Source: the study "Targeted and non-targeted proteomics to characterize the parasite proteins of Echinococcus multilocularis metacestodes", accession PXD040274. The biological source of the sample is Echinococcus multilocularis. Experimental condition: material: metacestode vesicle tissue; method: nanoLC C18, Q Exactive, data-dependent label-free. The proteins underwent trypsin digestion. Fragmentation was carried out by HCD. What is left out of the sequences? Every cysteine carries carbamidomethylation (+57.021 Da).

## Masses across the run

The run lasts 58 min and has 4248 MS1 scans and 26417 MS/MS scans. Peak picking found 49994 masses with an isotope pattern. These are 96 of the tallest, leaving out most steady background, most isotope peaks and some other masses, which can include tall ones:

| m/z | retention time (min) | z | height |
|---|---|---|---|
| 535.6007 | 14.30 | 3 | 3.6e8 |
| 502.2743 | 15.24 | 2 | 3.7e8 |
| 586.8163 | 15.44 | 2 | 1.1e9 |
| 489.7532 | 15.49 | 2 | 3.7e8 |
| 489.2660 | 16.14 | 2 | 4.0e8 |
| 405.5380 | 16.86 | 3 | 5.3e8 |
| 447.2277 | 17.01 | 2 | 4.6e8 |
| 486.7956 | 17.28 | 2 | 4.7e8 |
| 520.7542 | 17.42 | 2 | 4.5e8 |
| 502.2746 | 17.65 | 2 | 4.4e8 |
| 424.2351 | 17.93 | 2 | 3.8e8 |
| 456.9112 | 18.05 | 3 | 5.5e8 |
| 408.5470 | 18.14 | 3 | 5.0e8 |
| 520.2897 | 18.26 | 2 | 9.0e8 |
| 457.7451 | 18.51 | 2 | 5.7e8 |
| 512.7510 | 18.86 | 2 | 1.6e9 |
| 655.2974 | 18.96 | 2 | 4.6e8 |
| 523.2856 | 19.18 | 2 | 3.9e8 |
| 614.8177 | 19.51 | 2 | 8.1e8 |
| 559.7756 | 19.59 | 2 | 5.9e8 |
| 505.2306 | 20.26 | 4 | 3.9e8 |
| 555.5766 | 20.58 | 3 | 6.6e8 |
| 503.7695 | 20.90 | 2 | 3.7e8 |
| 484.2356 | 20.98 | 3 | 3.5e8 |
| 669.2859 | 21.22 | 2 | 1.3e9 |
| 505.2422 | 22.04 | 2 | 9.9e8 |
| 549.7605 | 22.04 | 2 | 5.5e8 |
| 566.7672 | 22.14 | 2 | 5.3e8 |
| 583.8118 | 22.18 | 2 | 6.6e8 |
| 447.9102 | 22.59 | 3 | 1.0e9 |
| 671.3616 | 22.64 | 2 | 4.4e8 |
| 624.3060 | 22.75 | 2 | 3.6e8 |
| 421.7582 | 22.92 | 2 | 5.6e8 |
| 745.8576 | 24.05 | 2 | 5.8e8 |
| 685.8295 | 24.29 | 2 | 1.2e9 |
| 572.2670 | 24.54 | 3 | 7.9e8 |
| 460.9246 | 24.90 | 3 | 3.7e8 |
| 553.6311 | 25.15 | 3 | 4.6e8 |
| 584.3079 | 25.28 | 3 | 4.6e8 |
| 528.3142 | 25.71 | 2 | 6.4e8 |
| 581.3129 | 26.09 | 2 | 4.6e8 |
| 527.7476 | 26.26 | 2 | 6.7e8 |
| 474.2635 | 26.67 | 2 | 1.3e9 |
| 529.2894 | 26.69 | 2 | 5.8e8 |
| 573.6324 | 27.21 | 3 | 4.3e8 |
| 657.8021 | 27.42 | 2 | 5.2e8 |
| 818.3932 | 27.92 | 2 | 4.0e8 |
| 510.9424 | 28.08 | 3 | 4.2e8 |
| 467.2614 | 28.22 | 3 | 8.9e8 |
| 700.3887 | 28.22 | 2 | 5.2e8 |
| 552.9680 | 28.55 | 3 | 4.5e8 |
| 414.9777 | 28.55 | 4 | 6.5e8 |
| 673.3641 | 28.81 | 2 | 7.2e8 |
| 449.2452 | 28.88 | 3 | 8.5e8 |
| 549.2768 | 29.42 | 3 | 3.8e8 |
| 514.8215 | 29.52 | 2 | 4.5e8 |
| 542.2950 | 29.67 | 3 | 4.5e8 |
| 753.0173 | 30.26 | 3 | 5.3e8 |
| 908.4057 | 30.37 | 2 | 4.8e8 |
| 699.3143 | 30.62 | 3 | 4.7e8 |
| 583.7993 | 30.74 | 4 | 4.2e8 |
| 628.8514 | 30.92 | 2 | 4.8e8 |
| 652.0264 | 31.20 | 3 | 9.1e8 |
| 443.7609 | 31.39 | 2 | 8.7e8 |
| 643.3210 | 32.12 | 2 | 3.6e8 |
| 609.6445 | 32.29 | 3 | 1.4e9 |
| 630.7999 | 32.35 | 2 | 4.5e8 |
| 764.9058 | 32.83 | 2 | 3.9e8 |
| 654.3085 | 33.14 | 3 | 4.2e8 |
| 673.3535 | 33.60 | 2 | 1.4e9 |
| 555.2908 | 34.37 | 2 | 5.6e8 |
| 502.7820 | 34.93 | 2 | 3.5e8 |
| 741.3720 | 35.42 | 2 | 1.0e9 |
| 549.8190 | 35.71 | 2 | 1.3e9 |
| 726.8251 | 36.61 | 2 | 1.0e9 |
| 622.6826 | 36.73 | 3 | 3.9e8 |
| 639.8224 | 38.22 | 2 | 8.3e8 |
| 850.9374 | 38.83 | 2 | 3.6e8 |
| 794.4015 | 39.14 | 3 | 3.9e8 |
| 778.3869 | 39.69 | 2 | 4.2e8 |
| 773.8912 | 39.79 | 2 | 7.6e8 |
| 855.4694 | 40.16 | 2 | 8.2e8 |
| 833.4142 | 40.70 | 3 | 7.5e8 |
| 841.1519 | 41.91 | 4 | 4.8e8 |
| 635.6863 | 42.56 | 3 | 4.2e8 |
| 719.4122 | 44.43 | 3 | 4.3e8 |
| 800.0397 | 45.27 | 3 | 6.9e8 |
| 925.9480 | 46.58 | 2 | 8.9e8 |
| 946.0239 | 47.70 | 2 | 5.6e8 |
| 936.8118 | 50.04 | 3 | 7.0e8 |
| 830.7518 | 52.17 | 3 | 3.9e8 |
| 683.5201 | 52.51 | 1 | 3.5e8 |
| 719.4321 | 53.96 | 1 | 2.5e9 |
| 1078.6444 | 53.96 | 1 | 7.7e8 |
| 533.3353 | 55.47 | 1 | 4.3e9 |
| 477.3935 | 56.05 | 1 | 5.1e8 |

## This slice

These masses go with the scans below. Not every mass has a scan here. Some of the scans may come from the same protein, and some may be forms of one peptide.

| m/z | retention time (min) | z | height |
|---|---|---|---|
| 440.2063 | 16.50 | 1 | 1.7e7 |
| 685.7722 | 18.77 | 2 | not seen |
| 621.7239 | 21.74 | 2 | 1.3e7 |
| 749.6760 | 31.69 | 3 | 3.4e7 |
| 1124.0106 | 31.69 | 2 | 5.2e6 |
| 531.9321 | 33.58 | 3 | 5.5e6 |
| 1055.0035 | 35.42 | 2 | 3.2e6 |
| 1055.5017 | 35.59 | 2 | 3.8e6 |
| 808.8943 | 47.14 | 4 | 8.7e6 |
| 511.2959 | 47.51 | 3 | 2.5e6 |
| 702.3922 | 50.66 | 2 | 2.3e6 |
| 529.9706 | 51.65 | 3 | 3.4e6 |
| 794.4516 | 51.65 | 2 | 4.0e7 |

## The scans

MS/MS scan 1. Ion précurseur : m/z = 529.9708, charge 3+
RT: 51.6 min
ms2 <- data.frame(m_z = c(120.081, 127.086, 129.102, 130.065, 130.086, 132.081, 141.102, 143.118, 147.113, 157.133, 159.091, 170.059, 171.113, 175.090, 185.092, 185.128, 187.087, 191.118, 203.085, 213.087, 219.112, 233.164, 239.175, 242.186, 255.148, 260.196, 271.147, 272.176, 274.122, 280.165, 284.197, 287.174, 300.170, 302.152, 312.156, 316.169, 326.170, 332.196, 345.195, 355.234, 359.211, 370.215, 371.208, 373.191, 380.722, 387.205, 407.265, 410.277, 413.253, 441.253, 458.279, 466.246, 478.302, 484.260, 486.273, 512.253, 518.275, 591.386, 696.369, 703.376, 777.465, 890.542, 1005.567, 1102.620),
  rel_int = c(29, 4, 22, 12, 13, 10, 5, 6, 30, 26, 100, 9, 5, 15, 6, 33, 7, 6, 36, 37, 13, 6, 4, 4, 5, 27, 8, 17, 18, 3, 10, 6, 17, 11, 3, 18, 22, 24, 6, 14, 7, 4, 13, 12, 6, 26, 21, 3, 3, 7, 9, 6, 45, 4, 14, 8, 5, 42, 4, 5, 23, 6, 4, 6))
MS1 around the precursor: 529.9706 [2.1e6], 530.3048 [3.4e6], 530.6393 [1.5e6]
Peptide call: LAMAVPDLWIAFLK (near certain, 99%)
Source protein: 1,4-alpha-glucan branching enzyme (EmuJ_000239850, A0A087W1Q2)
Annotation: imm. F (120.081) | y1-18 (129.102) | y1-17 (130.086) | internal AV-28 (143.118) | y1 (147.113) | a2 (157.133) | imm. W (159.091) | internal AV (171.113) | internal AM-28 (175.090) | internal PD-28 (185.092) | b2 (185.128) | internal AF-28 (191.118) | internal AM (203.085) | internal PD (213.087) | internal AF (219.112) | y2-18 (242.186) | y2 (260.196) | internal LW-28 (272.176) | internal AMA (274.122) | internal LW (300.170) | internal MAV (302.152) | internal VPD (312.156) | b3 (316.169) | internal PDL (326.170) | internal IAF (332.196) | a4 (359.211) | internal WIA (371.208) | internal AMAV (373.191) | y6-17^2+ (380.722) | b4 (387.205) | y3 (407.265) | internal LWI (413.253) | a5 (458.279) | y4 (478.302) | b5 (486.273) | internal PDLW (512.253) | internal WIAF (518.275) | y5 (591.386) | internal PDLWIA (696.369) | y6 (777.465) | y7 (890.542) | y8 (1005.567) | y9 (1102.620)

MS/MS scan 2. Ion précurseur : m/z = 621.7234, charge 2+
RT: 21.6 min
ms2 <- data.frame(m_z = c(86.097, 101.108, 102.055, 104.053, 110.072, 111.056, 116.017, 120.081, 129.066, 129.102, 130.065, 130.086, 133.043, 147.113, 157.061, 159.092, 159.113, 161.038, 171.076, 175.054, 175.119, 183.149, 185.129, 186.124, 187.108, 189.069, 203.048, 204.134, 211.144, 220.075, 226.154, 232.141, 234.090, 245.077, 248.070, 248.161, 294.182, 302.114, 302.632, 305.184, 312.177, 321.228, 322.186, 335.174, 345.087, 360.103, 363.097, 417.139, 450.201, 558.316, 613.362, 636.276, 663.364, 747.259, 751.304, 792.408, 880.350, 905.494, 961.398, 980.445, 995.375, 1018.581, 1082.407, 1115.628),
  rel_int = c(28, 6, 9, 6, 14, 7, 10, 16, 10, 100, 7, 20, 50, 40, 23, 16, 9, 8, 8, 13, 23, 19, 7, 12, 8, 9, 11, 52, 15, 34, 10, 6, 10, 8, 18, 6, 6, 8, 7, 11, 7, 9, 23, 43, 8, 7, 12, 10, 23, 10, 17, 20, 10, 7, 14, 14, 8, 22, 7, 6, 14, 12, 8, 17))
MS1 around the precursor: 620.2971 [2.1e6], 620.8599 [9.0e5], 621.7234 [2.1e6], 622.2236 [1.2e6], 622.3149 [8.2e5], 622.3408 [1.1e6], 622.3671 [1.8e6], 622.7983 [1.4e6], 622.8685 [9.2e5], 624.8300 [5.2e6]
Peptide call: CSDEDWDMGK (near certain, 99%)
Source protein: 1,4-alpha-glucan branching enzyme (EmuJ_000239850, A0A087W1Q2)
Annotation: imm. K (101.108) | imm. E (102.055) | imm. M (104.053) | y1-18 (129.102) | y1-17 (130.086) | a1 (133.043) | y1 (147.113) | imm. W (159.092) | y2-18 (186.124) | y2-17 (187.108) | y2 (204.134) | a2 (220.075) | b2 (248.070) | y3 (335.174) | b3-18 (345.087) | internal DED (360.103) | b3 (363.097) | internal DWD (417.139) | y4 (450.201) | y5 (636.276) | y6 (751.304) | y7 (880.350) | y8 (995.375) | y9 (1082.407)

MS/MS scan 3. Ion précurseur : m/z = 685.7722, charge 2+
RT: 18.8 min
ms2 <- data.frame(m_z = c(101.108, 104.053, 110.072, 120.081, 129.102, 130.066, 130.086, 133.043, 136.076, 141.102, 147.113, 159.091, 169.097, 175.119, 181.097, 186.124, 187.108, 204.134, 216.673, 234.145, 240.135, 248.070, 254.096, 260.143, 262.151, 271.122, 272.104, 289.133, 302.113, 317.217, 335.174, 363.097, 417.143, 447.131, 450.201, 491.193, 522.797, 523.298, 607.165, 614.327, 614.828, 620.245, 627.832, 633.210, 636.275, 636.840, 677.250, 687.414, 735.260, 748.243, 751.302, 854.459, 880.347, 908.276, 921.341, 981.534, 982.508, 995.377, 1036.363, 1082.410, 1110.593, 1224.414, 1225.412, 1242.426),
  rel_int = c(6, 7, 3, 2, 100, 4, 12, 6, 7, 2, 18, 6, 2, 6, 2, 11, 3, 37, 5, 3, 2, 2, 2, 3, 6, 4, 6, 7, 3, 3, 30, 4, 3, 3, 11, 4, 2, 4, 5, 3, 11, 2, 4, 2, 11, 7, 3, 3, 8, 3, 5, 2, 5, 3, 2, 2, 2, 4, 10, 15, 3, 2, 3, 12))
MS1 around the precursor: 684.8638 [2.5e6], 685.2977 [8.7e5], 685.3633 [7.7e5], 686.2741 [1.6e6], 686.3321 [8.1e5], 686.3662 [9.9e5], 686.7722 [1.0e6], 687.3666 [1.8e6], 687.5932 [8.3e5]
Compared with scan 2, the neutral mass is about 128.10 Da heavier. Shared peaks include scan 2's y2, y3, y4, y5, y6, y7, y8 and y9. Moved by the same mass: that scan's b3 to 491.193 (b4 here).
Peptide call: KCSDEDWDMGK (near certain, 99%)
Source protein: 1,4-alpha-glucan branching enzyme (EmuJ_000239850, A0A087W1Q2)
Annotation: a1 (101.108) | imm. M (104.053) | y1-18 (129.102) | y1-17 (130.086) | imm. C(cam) (133.043) | y1 (147.113) | imm. W (159.091) | y2-18 (186.124) | y2-17 (187.108) | y2 (204.134) | internal CS (248.070) | b2-18 (271.122) | b2-17 (272.104) | b2 (289.133) | internal DW (302.113) | y3 (335.174) | internal CSD (363.097) | internal DWD (417.143) | y4 (450.201) | b4 (491.193) | y5 (636.275) | p-17^2+ (677.250) | b6 (735.260) | y6 (751.302) | y7 (880.347) | b7 (921.341) | y8 (995.377) | b8 (1036.363) | y9 (1082.410) | y10-17 (1225.412) | y10 (1242.426)

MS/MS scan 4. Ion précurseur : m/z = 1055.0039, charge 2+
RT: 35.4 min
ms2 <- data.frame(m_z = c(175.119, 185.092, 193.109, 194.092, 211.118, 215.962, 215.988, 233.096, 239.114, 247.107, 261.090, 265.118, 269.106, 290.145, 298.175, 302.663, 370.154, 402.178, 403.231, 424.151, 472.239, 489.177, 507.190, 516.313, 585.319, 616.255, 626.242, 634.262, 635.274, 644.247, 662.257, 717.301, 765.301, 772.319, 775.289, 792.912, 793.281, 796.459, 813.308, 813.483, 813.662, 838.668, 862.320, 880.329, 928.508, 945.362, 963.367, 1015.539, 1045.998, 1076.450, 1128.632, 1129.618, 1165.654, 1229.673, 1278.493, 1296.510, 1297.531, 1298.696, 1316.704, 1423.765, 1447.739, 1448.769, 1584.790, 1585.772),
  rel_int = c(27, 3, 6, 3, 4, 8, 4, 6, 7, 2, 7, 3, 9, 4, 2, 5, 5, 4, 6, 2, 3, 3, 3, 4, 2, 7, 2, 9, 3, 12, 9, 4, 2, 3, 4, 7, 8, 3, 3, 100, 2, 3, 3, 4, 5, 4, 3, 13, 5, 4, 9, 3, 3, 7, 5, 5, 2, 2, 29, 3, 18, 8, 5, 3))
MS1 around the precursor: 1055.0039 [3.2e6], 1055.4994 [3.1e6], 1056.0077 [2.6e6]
Peptide call: EMYTHMSTLSDPSLIIDR (near certain, 99%)
Source protein: 1,4-alpha-glucan branching enzyme (EmuJ_000239850, A0A087W1Q2)
Annotation: y1 (175.119) | internal PS (185.092) | internal TH-28 (211.118) | a2 (233.096) | internal TH (239.114) | internal YT-18 (247.107) | b2 (261.090) | internal YT (265.118) | internal HM (269.106) | y2 (290.145) | internal PSL (298.175) | internal THM (370.154) | internal YTH (402.178) | y3 (403.231) | b3 (424.151) | b4-18 (507.190) | y4 (516.313) | a5 (634.262) | b5-18 (644.247) | b5 (662.257) | b6-18 (775.289) | y14^2+ (792.912) | y7-17 (796.459) | y7 (813.483) | b7-18 (862.320) | b7 (880.329) | y8 (928.508) | b8-18 (963.367) | y9 (1015.539) | p-18^2+ (1045.998) | b9-18 (1076.450) | y10 (1128.632) | y11 (1229.673) | b11-18 (1278.493) | b11 (1296.510) | y12-18 (1298.696) | y12 (1316.704) | y13 (1447.739) | y14 (1584.790)

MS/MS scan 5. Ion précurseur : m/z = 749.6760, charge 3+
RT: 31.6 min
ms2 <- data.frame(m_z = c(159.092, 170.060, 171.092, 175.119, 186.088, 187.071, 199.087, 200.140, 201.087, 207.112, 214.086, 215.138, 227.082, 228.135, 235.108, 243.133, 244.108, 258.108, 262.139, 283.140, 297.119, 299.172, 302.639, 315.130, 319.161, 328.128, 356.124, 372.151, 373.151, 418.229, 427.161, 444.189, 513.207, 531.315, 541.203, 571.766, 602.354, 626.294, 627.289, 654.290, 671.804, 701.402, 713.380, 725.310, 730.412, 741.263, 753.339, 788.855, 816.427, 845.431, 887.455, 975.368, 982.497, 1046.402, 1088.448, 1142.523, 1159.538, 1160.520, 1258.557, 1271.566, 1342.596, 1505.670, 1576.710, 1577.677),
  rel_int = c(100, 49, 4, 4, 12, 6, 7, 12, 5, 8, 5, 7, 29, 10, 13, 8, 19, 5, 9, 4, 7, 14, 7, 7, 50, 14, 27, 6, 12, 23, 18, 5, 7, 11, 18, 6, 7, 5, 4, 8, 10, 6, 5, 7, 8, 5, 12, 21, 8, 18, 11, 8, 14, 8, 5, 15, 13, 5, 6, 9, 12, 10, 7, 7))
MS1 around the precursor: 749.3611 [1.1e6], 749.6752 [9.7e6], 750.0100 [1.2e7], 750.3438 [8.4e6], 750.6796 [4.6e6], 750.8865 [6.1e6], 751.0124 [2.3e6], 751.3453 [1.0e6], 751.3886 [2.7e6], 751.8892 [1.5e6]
Peptide call: WGEANIAYAECHDQALVGDK (near certain, 99%)
Source protein: 1,4-alpha-glucan branching enzyme (EmuJ_000239850, A0A087W1Q2)
Annotation: imm. W (159.092) | internal AN (186.088) | internal GE (187.071) | internal NI-28 (200.140) | internal EA (201.087) | internal AY-28 (207.112) | internal NI (228.135) | internal AY (235.108) | b2 (244.108) | internal GEA (258.108) | y2 (262.139) | internal EAN-18 (297.119) | internal ANI (299.172) | internal EAN (315.130) | y3 (319.161) | internal GEAN (372.151) | b3 (373.151) | y4 (418.229) | b4 (444.189) | y5 (531.315) | b5-17 (541.203) | y10^2+ (571.766) | y6 (602.354) | y11-18^2+ (627.289) | b6-17 (654.290) | y12^2+ (671.804) | y7-17 (713.380) | y7 (730.412) | y13^2+ (753.339) | y14^2+ (788.855) | y8 (845.431) | y9 (982.497) | y10 (1142.523) | y11 (1271.566) | y12 (1342.596) | y13 (1505.670) | y14 (1576.710)

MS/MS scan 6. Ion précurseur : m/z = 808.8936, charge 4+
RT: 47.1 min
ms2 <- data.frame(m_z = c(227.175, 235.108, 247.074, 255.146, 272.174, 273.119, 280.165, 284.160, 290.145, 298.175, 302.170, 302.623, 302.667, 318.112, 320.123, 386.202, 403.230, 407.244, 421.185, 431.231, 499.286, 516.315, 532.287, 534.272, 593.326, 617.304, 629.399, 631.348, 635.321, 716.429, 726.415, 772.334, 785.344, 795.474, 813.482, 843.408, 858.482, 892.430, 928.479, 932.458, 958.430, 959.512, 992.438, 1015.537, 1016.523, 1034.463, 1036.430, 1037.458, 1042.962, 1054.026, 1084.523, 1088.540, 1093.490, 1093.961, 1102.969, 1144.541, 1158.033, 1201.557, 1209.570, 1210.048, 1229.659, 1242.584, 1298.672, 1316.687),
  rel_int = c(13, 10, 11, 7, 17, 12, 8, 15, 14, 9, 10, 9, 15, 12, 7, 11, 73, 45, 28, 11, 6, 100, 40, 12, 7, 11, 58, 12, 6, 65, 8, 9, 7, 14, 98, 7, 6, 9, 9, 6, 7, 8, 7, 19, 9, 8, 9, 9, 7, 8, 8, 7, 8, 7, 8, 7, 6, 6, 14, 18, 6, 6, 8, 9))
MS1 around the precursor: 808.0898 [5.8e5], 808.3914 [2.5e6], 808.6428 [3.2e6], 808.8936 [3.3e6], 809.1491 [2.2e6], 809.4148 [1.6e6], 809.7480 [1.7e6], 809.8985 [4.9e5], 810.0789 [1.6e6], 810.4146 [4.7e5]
Peptide call: TISFWLMDKEMYTHMSTLSDPSLIIDR selected as M+2 (very likely, 90%)
Source protein: 1,4-alpha-glucan branching enzyme (EmuJ_000239850, A0A087W1Q2)
Annotation: internal LI (227.175) | internal SF (235.108) | internal MD (247.074) | y2-17 (273.119) | internal PSL-18 (280.165) | b3-18 (284.160) | y2 (290.145) | internal PSL (298.175) | b3 (302.170) | y3-17 (386.202) | y3 (403.230) | y7^2+ (407.244) | internal SFW (421.185) | b4-18 (431.231) | y4-17 (499.286) | y4 (516.315) | internal ISFW (534.272) | b5-18 (617.304) | y5 (629.399) | b5 (635.321) | y6 (716.429) | y7-18 (795.474) | y7 (813.482) | b16-18^2+ (992.438) | y9 (1015.537) | b17-18^2+ (1042.962) | y11 (1229.659) | y12 (1316.687)

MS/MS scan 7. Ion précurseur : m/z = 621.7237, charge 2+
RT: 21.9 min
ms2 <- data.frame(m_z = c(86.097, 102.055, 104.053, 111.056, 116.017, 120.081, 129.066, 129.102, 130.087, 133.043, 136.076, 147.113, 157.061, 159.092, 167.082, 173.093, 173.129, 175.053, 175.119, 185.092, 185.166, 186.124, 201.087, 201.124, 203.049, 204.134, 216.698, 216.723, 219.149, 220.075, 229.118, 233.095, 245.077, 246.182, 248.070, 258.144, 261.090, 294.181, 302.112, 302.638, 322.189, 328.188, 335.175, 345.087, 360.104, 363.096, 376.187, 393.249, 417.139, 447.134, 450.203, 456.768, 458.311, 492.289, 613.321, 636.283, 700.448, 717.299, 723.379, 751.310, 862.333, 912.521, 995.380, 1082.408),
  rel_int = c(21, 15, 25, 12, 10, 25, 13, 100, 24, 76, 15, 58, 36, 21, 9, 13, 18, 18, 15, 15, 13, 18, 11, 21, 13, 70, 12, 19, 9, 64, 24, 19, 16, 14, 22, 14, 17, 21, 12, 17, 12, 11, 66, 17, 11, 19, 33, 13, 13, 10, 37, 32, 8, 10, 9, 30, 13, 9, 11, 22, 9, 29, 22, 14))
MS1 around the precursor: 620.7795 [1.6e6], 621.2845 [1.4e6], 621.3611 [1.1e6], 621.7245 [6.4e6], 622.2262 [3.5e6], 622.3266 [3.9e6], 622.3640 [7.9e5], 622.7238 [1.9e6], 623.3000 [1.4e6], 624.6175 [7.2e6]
The same precursor as scan 2 and at about the same time. Shared peaks include that scan's y1, y2, y3, y4, y5, y6, y8 and y9.
Peptide call: CSDEDWDMGK (near certain, 99%)
Source protein: 1,4-alpha-glucan branching enzyme (EmuJ_000239850, A0A087W1Q2)
Annotation: imm. E (102.055) | imm. M (104.053) | y1-18 (129.102) | y1-17 (130.087) | a1 (133.043) | y1 (147.113) | imm. W (159.092) | y2-18 (186.124) | y2 (204.134) | a2 (220.075) | internal DE (245.077) | b2 (248.070) | internal DW (302.112) | y3 (335.175) | b3-18 (345.087) | internal DED (360.104) | b3 (363.096) | internal DWD (417.139) | internal SDED (447.134) | y4 (450.203) | y5 (636.283) | y6 (751.310) | y7-18 (862.333) | y8 (995.380) | y9 (1082.408)

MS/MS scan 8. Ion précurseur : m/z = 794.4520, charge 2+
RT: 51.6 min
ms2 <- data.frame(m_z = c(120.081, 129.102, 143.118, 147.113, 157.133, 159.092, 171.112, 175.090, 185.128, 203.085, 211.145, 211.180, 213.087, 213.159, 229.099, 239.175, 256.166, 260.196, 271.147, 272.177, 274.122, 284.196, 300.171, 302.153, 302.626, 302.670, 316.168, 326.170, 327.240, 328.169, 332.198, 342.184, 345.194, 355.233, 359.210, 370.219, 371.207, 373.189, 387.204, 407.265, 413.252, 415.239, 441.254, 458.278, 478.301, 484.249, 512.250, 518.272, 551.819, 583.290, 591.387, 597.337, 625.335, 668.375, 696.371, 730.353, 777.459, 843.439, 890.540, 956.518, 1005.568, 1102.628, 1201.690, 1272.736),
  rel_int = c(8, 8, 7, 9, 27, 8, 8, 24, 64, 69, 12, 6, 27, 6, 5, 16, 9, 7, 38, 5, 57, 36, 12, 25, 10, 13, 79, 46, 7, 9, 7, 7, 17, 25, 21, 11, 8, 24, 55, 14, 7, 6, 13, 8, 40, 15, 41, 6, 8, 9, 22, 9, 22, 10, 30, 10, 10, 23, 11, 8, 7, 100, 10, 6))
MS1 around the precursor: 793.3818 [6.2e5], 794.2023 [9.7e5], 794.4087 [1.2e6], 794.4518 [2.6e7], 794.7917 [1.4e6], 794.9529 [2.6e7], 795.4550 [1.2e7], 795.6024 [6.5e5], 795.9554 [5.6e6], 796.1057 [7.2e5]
Same neutral mass as scan 1, in a different charge state and at about the same time. The peaks in common include scan 1's y2, y3, y4, y5, y6, y7, y8 and y9.
Peptide call: LAMAVPDLWIAFLK (near certain, 99%)
Source protein: 1,4-alpha-glucan branching enzyme (EmuJ_000239850, A0A087W1Q2)
Annotation: imm. F (120.081) | y1-18 (129.102) | y1 (147.113) | a2 (157.133) | imm. W (159.092) | b2 (185.128) | y2 (260.196) | internal AMA (274.122) | internal MAV (302.153) | b3 (316.168) | internal PDL (326.170) | internal IAF (332.198) | a4 (359.210) | internal WIA (371.207) | internal AMAV (373.189) | b4 (387.204) | y3 (407.265) | internal LWI (413.252) | y4 (478.301) | internal PDLW (512.250) | internal WIAF (518.272) | y9^2+ (551.819) | y5 (591.387) | internal PDLWI (625.335) | internal PDLWIA (696.371) | y6 (777.459) | y7 (890.540) | y8 (1005.568) | y9 (1102.628) | y10 (1201.690) | y11 (1272.736)

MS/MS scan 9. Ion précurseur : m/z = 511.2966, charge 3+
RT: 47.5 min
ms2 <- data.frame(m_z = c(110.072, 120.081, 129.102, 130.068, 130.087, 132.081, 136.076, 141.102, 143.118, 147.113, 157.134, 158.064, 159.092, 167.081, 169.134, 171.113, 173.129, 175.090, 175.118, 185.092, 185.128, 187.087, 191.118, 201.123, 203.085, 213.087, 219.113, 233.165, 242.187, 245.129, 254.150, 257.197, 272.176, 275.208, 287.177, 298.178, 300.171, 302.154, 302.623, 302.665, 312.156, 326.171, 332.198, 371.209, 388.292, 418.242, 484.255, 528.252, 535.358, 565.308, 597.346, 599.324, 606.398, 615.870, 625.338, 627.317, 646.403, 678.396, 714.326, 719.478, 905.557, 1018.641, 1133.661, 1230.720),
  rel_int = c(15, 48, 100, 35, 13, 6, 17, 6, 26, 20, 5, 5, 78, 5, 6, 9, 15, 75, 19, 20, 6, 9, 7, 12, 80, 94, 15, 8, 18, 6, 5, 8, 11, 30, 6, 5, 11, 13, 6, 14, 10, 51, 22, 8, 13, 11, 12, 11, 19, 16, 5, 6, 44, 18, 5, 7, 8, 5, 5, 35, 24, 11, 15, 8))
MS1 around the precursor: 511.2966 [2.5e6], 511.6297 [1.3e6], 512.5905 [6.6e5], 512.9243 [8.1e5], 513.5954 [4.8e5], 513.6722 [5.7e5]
Peptide call: MAVPDLWIAFLKK (near certain, 99%)
Source protein: 1,4-alpha-glucan branching enzyme (EmuJ_000239850, A0A087W1Q2)
Annotation: imm. F (120.081) | y1-18 (129.102) | y1-17 (130.087) | internal AV-28 (143.118) | y1 (147.113) | internal IA-28 (157.134) | imm. W (159.092) | internal AV (171.113) | a2 (175.090) | internal PD-28 (185.092) | internal IA (185.128) | internal AF-28 (191.118) | b2 (203.085) | internal PD (213.087) | internal AF (219.113) | internal LK (242.187) | y2-18 (257.197) | internal LW-28 (272.176) | y2 (275.208) | internal LW (300.171) | b3 (302.154) | internal VPD (312.156) | internal PDL (326.171) | internal IAF (332.198) | internal WIA (371.209) | y3 (388.292) | y4 (535.358) | a6 (599.324) | y5 (606.398) | y10^2+ (615.870) | internal PDLWI (625.338) | b6 (627.317) | y6 (719.478) | y7 (905.557) | y8 (1018.641) | y9 (1133.661) | y10 (1230.720)

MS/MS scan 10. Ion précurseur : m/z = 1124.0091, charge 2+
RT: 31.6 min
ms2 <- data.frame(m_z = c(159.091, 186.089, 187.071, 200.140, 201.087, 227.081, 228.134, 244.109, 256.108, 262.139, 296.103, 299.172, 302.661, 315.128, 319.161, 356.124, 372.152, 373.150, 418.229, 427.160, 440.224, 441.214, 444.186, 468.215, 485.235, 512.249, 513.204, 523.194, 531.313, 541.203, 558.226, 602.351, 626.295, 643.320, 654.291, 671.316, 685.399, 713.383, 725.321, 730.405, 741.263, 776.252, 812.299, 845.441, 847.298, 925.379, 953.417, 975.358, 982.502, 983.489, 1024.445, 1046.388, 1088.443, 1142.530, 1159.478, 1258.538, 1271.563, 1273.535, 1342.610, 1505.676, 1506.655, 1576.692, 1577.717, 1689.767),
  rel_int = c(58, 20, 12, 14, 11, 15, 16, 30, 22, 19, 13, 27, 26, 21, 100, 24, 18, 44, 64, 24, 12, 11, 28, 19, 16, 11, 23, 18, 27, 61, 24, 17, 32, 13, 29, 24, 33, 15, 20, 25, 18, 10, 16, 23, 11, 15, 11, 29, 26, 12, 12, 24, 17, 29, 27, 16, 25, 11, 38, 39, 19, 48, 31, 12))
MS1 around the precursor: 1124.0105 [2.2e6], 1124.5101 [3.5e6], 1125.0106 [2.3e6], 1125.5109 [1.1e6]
Same neutral mass as scan 5, at another charge and at about the same time. Recurring here: scan 5's y7, y8, y9, y10, y11, y12, y13 and y14.
Peptide call: WGEANIAYAECHDQALVGDK (near certain, 99%)
Source protein: 1,4-alpha-glucan branching enzyme (EmuJ_000239850, A0A087W1Q2)
Annotation: imm. W (159.091) | internal AN (186.089) | internal GE (187.071) | internal NI-28 (200.140) | internal EA (201.087) | internal NI (228.134) | b2 (244.109) | y2 (262.139) | internal ANI (299.172) | internal EAN (315.128) | y3 (319.161) | internal GEAN (372.152) | b3 (373.150) | y4 (418.229) | b4 (444.186) | y5 (531.313) | b5-17 (541.203) | b5 (558.226) | y6 (602.351) | a6 (643.320) | b6-17 (654.291) | b6 (671.316) | y7-17 (713.383) | b7-17 (725.321) | y7 (730.405) | y8 (845.441) | y9 (982.502) | y10 (1142.530) | y11 (1271.563) | y12 (1342.610) | y13 (1505.676) | y14 (1576.692) | y15 (1689.767)

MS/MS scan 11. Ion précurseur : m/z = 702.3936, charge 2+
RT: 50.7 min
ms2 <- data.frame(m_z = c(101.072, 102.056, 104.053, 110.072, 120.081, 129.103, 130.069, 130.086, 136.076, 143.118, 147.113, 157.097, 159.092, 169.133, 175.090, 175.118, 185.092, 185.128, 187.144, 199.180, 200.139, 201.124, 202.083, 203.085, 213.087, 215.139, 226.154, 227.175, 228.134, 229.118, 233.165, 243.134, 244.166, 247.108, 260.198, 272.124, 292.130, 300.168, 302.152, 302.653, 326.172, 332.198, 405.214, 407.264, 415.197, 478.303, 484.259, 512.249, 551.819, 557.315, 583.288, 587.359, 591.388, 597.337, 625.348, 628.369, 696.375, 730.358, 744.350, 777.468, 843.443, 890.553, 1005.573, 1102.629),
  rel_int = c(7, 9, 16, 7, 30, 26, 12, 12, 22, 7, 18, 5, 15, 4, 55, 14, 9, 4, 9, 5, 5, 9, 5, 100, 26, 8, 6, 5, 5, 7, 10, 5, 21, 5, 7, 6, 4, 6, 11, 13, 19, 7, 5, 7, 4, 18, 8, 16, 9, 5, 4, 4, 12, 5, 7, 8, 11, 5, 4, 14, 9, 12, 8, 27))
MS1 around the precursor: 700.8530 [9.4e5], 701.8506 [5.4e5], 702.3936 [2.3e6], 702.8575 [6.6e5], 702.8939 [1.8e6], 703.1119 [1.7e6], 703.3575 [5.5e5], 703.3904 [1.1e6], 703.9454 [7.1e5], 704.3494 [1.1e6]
Against scan 9, the neutral mass is about 128.10 Da lighter. Recurring here: scan 9's b2, b3 and y1. Shifted by that mass: scan 9's y3 to 260.198 (y2 here), y4 to 407.264 (y3 here), y5 to 478.303 (y4 here), y6 to 591.388 (y5 here), y7 to 777.468 (y6 here).
Peptide call: MAVPDLWIAFLK (near certain, 99%)
Source protein: 1,4-alpha-glucan branching enzyme (EmuJ_000239850, A0A087W1Q2)
Annotation: imm. M (104.053) | imm. F (120.081) | y1-18 (129.103) | y1-17 (130.086) | y1 (147.113) | imm. W (159.092) | a2 (175.090) | internal PD-28 (185.092) | internal IA (185.128) | internal DL-28 (201.124) | b2 (203.085) | internal PD (213.087) | internal DL (229.118) | y2 (260.198) | internal LW (300.168) | b3 (302.152) | internal PDL (326.172) | internal IAF (332.198) | y3 (407.264) | internal DLW (415.197) | y4 (478.303) | internal PDLW (512.249) | y9^2+ (551.819) | y5 (591.388) | internal PDLWIA (696.375) | y6 (777.468) | y7 (890.553) | y8 (1005.573) | y9 (1102.629)

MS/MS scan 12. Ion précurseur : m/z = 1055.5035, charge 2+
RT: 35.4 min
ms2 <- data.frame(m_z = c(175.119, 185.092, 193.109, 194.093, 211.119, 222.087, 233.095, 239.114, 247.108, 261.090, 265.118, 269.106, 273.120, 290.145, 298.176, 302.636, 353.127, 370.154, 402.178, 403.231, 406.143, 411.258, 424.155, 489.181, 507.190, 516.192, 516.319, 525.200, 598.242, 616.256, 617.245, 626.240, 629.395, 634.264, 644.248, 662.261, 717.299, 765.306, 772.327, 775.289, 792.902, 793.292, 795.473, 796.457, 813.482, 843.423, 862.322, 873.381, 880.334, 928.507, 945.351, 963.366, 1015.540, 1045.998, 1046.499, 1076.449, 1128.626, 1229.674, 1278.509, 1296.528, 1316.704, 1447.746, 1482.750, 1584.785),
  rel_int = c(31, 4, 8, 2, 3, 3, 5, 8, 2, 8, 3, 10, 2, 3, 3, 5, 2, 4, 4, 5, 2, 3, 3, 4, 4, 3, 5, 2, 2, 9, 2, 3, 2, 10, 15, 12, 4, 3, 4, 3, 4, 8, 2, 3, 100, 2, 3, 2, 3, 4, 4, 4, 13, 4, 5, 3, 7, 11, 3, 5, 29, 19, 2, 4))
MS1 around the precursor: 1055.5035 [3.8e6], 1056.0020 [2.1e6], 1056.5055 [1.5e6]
Peptide call: EMYTHMSTLSDPSLIIDR selected as M+1 (near certain, 99%)
Source protein: 1,4-alpha-glucan branching enzyme (EmuJ_000239850, A0A087W1Q2)
Annotation: y1 (175.119) | internal PS (185.092) | internal TH-28 (211.119) | a2 (233.095) | internal TH (239.114) | internal YT-18 (247.108) | b2 (261.090) | internal YT (265.118) | internal HM (269.106) | y2-17 (273.120) | y2 (290.145) | internal PSL (298.176) | internal THM (370.154) | internal YTH (402.178) | y3 (403.231) | b3-18 (406.143) | internal PSLI (411.258) | b3 (424.155) | b4-18 (507.190) | y4 (516.319) | b4 (525.200) | y5 (629.395) | a5 (634.264) | b5-18 (644.248) | b5 (662.261) | a6 (765.306) | b6-18 (775.289) | y14^2+ (792.902) | b6 (793.292) | y7-18 (795.473) | y7-17 (796.457) | y7 (813.482) | y15^2+ (843.423) | b7-18 (862.322) | b7 (880.334) | y8 (928.507) | b8-18 (963.366) | y9 (1015.540) | p-18^2+ (1045.998) | p-17^2+ (1046.499) | b9-18 (1076.449) | y10 (1128.626) | y11 (1229.674) | b11-18 (1278.509) | b11 (1296.528) | y12 (1316.704) | y13 (1447.746) | y14 (1584.785)

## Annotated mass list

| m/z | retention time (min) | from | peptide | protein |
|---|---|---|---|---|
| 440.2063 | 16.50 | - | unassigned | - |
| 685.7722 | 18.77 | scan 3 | KCSDEDWDMGK | 1,4-alpha-glucan branching enzyme (A0A087W1Q2) |
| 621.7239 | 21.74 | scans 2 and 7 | CSDEDWDMGK | 1,4-alpha-glucan branching enzyme (A0A087W1Q2) |
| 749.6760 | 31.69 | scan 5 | WGEANIAYAECHDQALVGDK | 1,4-alpha-glucan branching enzyme (A0A087W1Q2) |
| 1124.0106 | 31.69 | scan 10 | WGEANIAYAECHDQALVGDK | 1,4-alpha-glucan branching enzyme (A0A087W1Q2) |
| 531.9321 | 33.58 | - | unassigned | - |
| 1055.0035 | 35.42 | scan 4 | EMYTHMSTLSDPSLIIDR | 1,4-alpha-glucan branching enzyme (A0A087W1Q2) |
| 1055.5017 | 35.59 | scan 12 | EMYTHMSTLSDPSLIIDR selected as M+1 | 1,4-alpha-glucan branching enzyme (A0A087W1Q2) |
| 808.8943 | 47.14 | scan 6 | TISFWLMDKEMYTHMSTLSDPSLIIDR selected as M+2 | 1,4-alpha-glucan branching enzyme (A0A087W1Q2) |
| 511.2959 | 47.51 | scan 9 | MAVPDLWIAFLKK | 1,4-alpha-glucan branching enzyme (A0A087W1Q2) |
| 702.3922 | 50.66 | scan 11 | MAVPDLWIAFLK | 1,4-alpha-glucan branching enzyme (A0A087W1Q2) |
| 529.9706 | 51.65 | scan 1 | LAMAVPDLWIAFLK | 1,4-alpha-glucan branching enzyme (A0A087W1Q2) |
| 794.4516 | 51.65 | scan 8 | LAMAVPDLWIAFLK | 1,4-alpha-glucan branching enzyme (A0A087W1Q2) |

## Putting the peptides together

- Scans 1, 2, 3, 4, 5, 6, 7, 8, 9, 10, 11 and 12: 8 peptides of 1,4-alpha-glucan branching enzyme (EmuJ_000239850, A0A087W1Q2). These scans cover residues 423-447 and 457-503 of its 686 residues.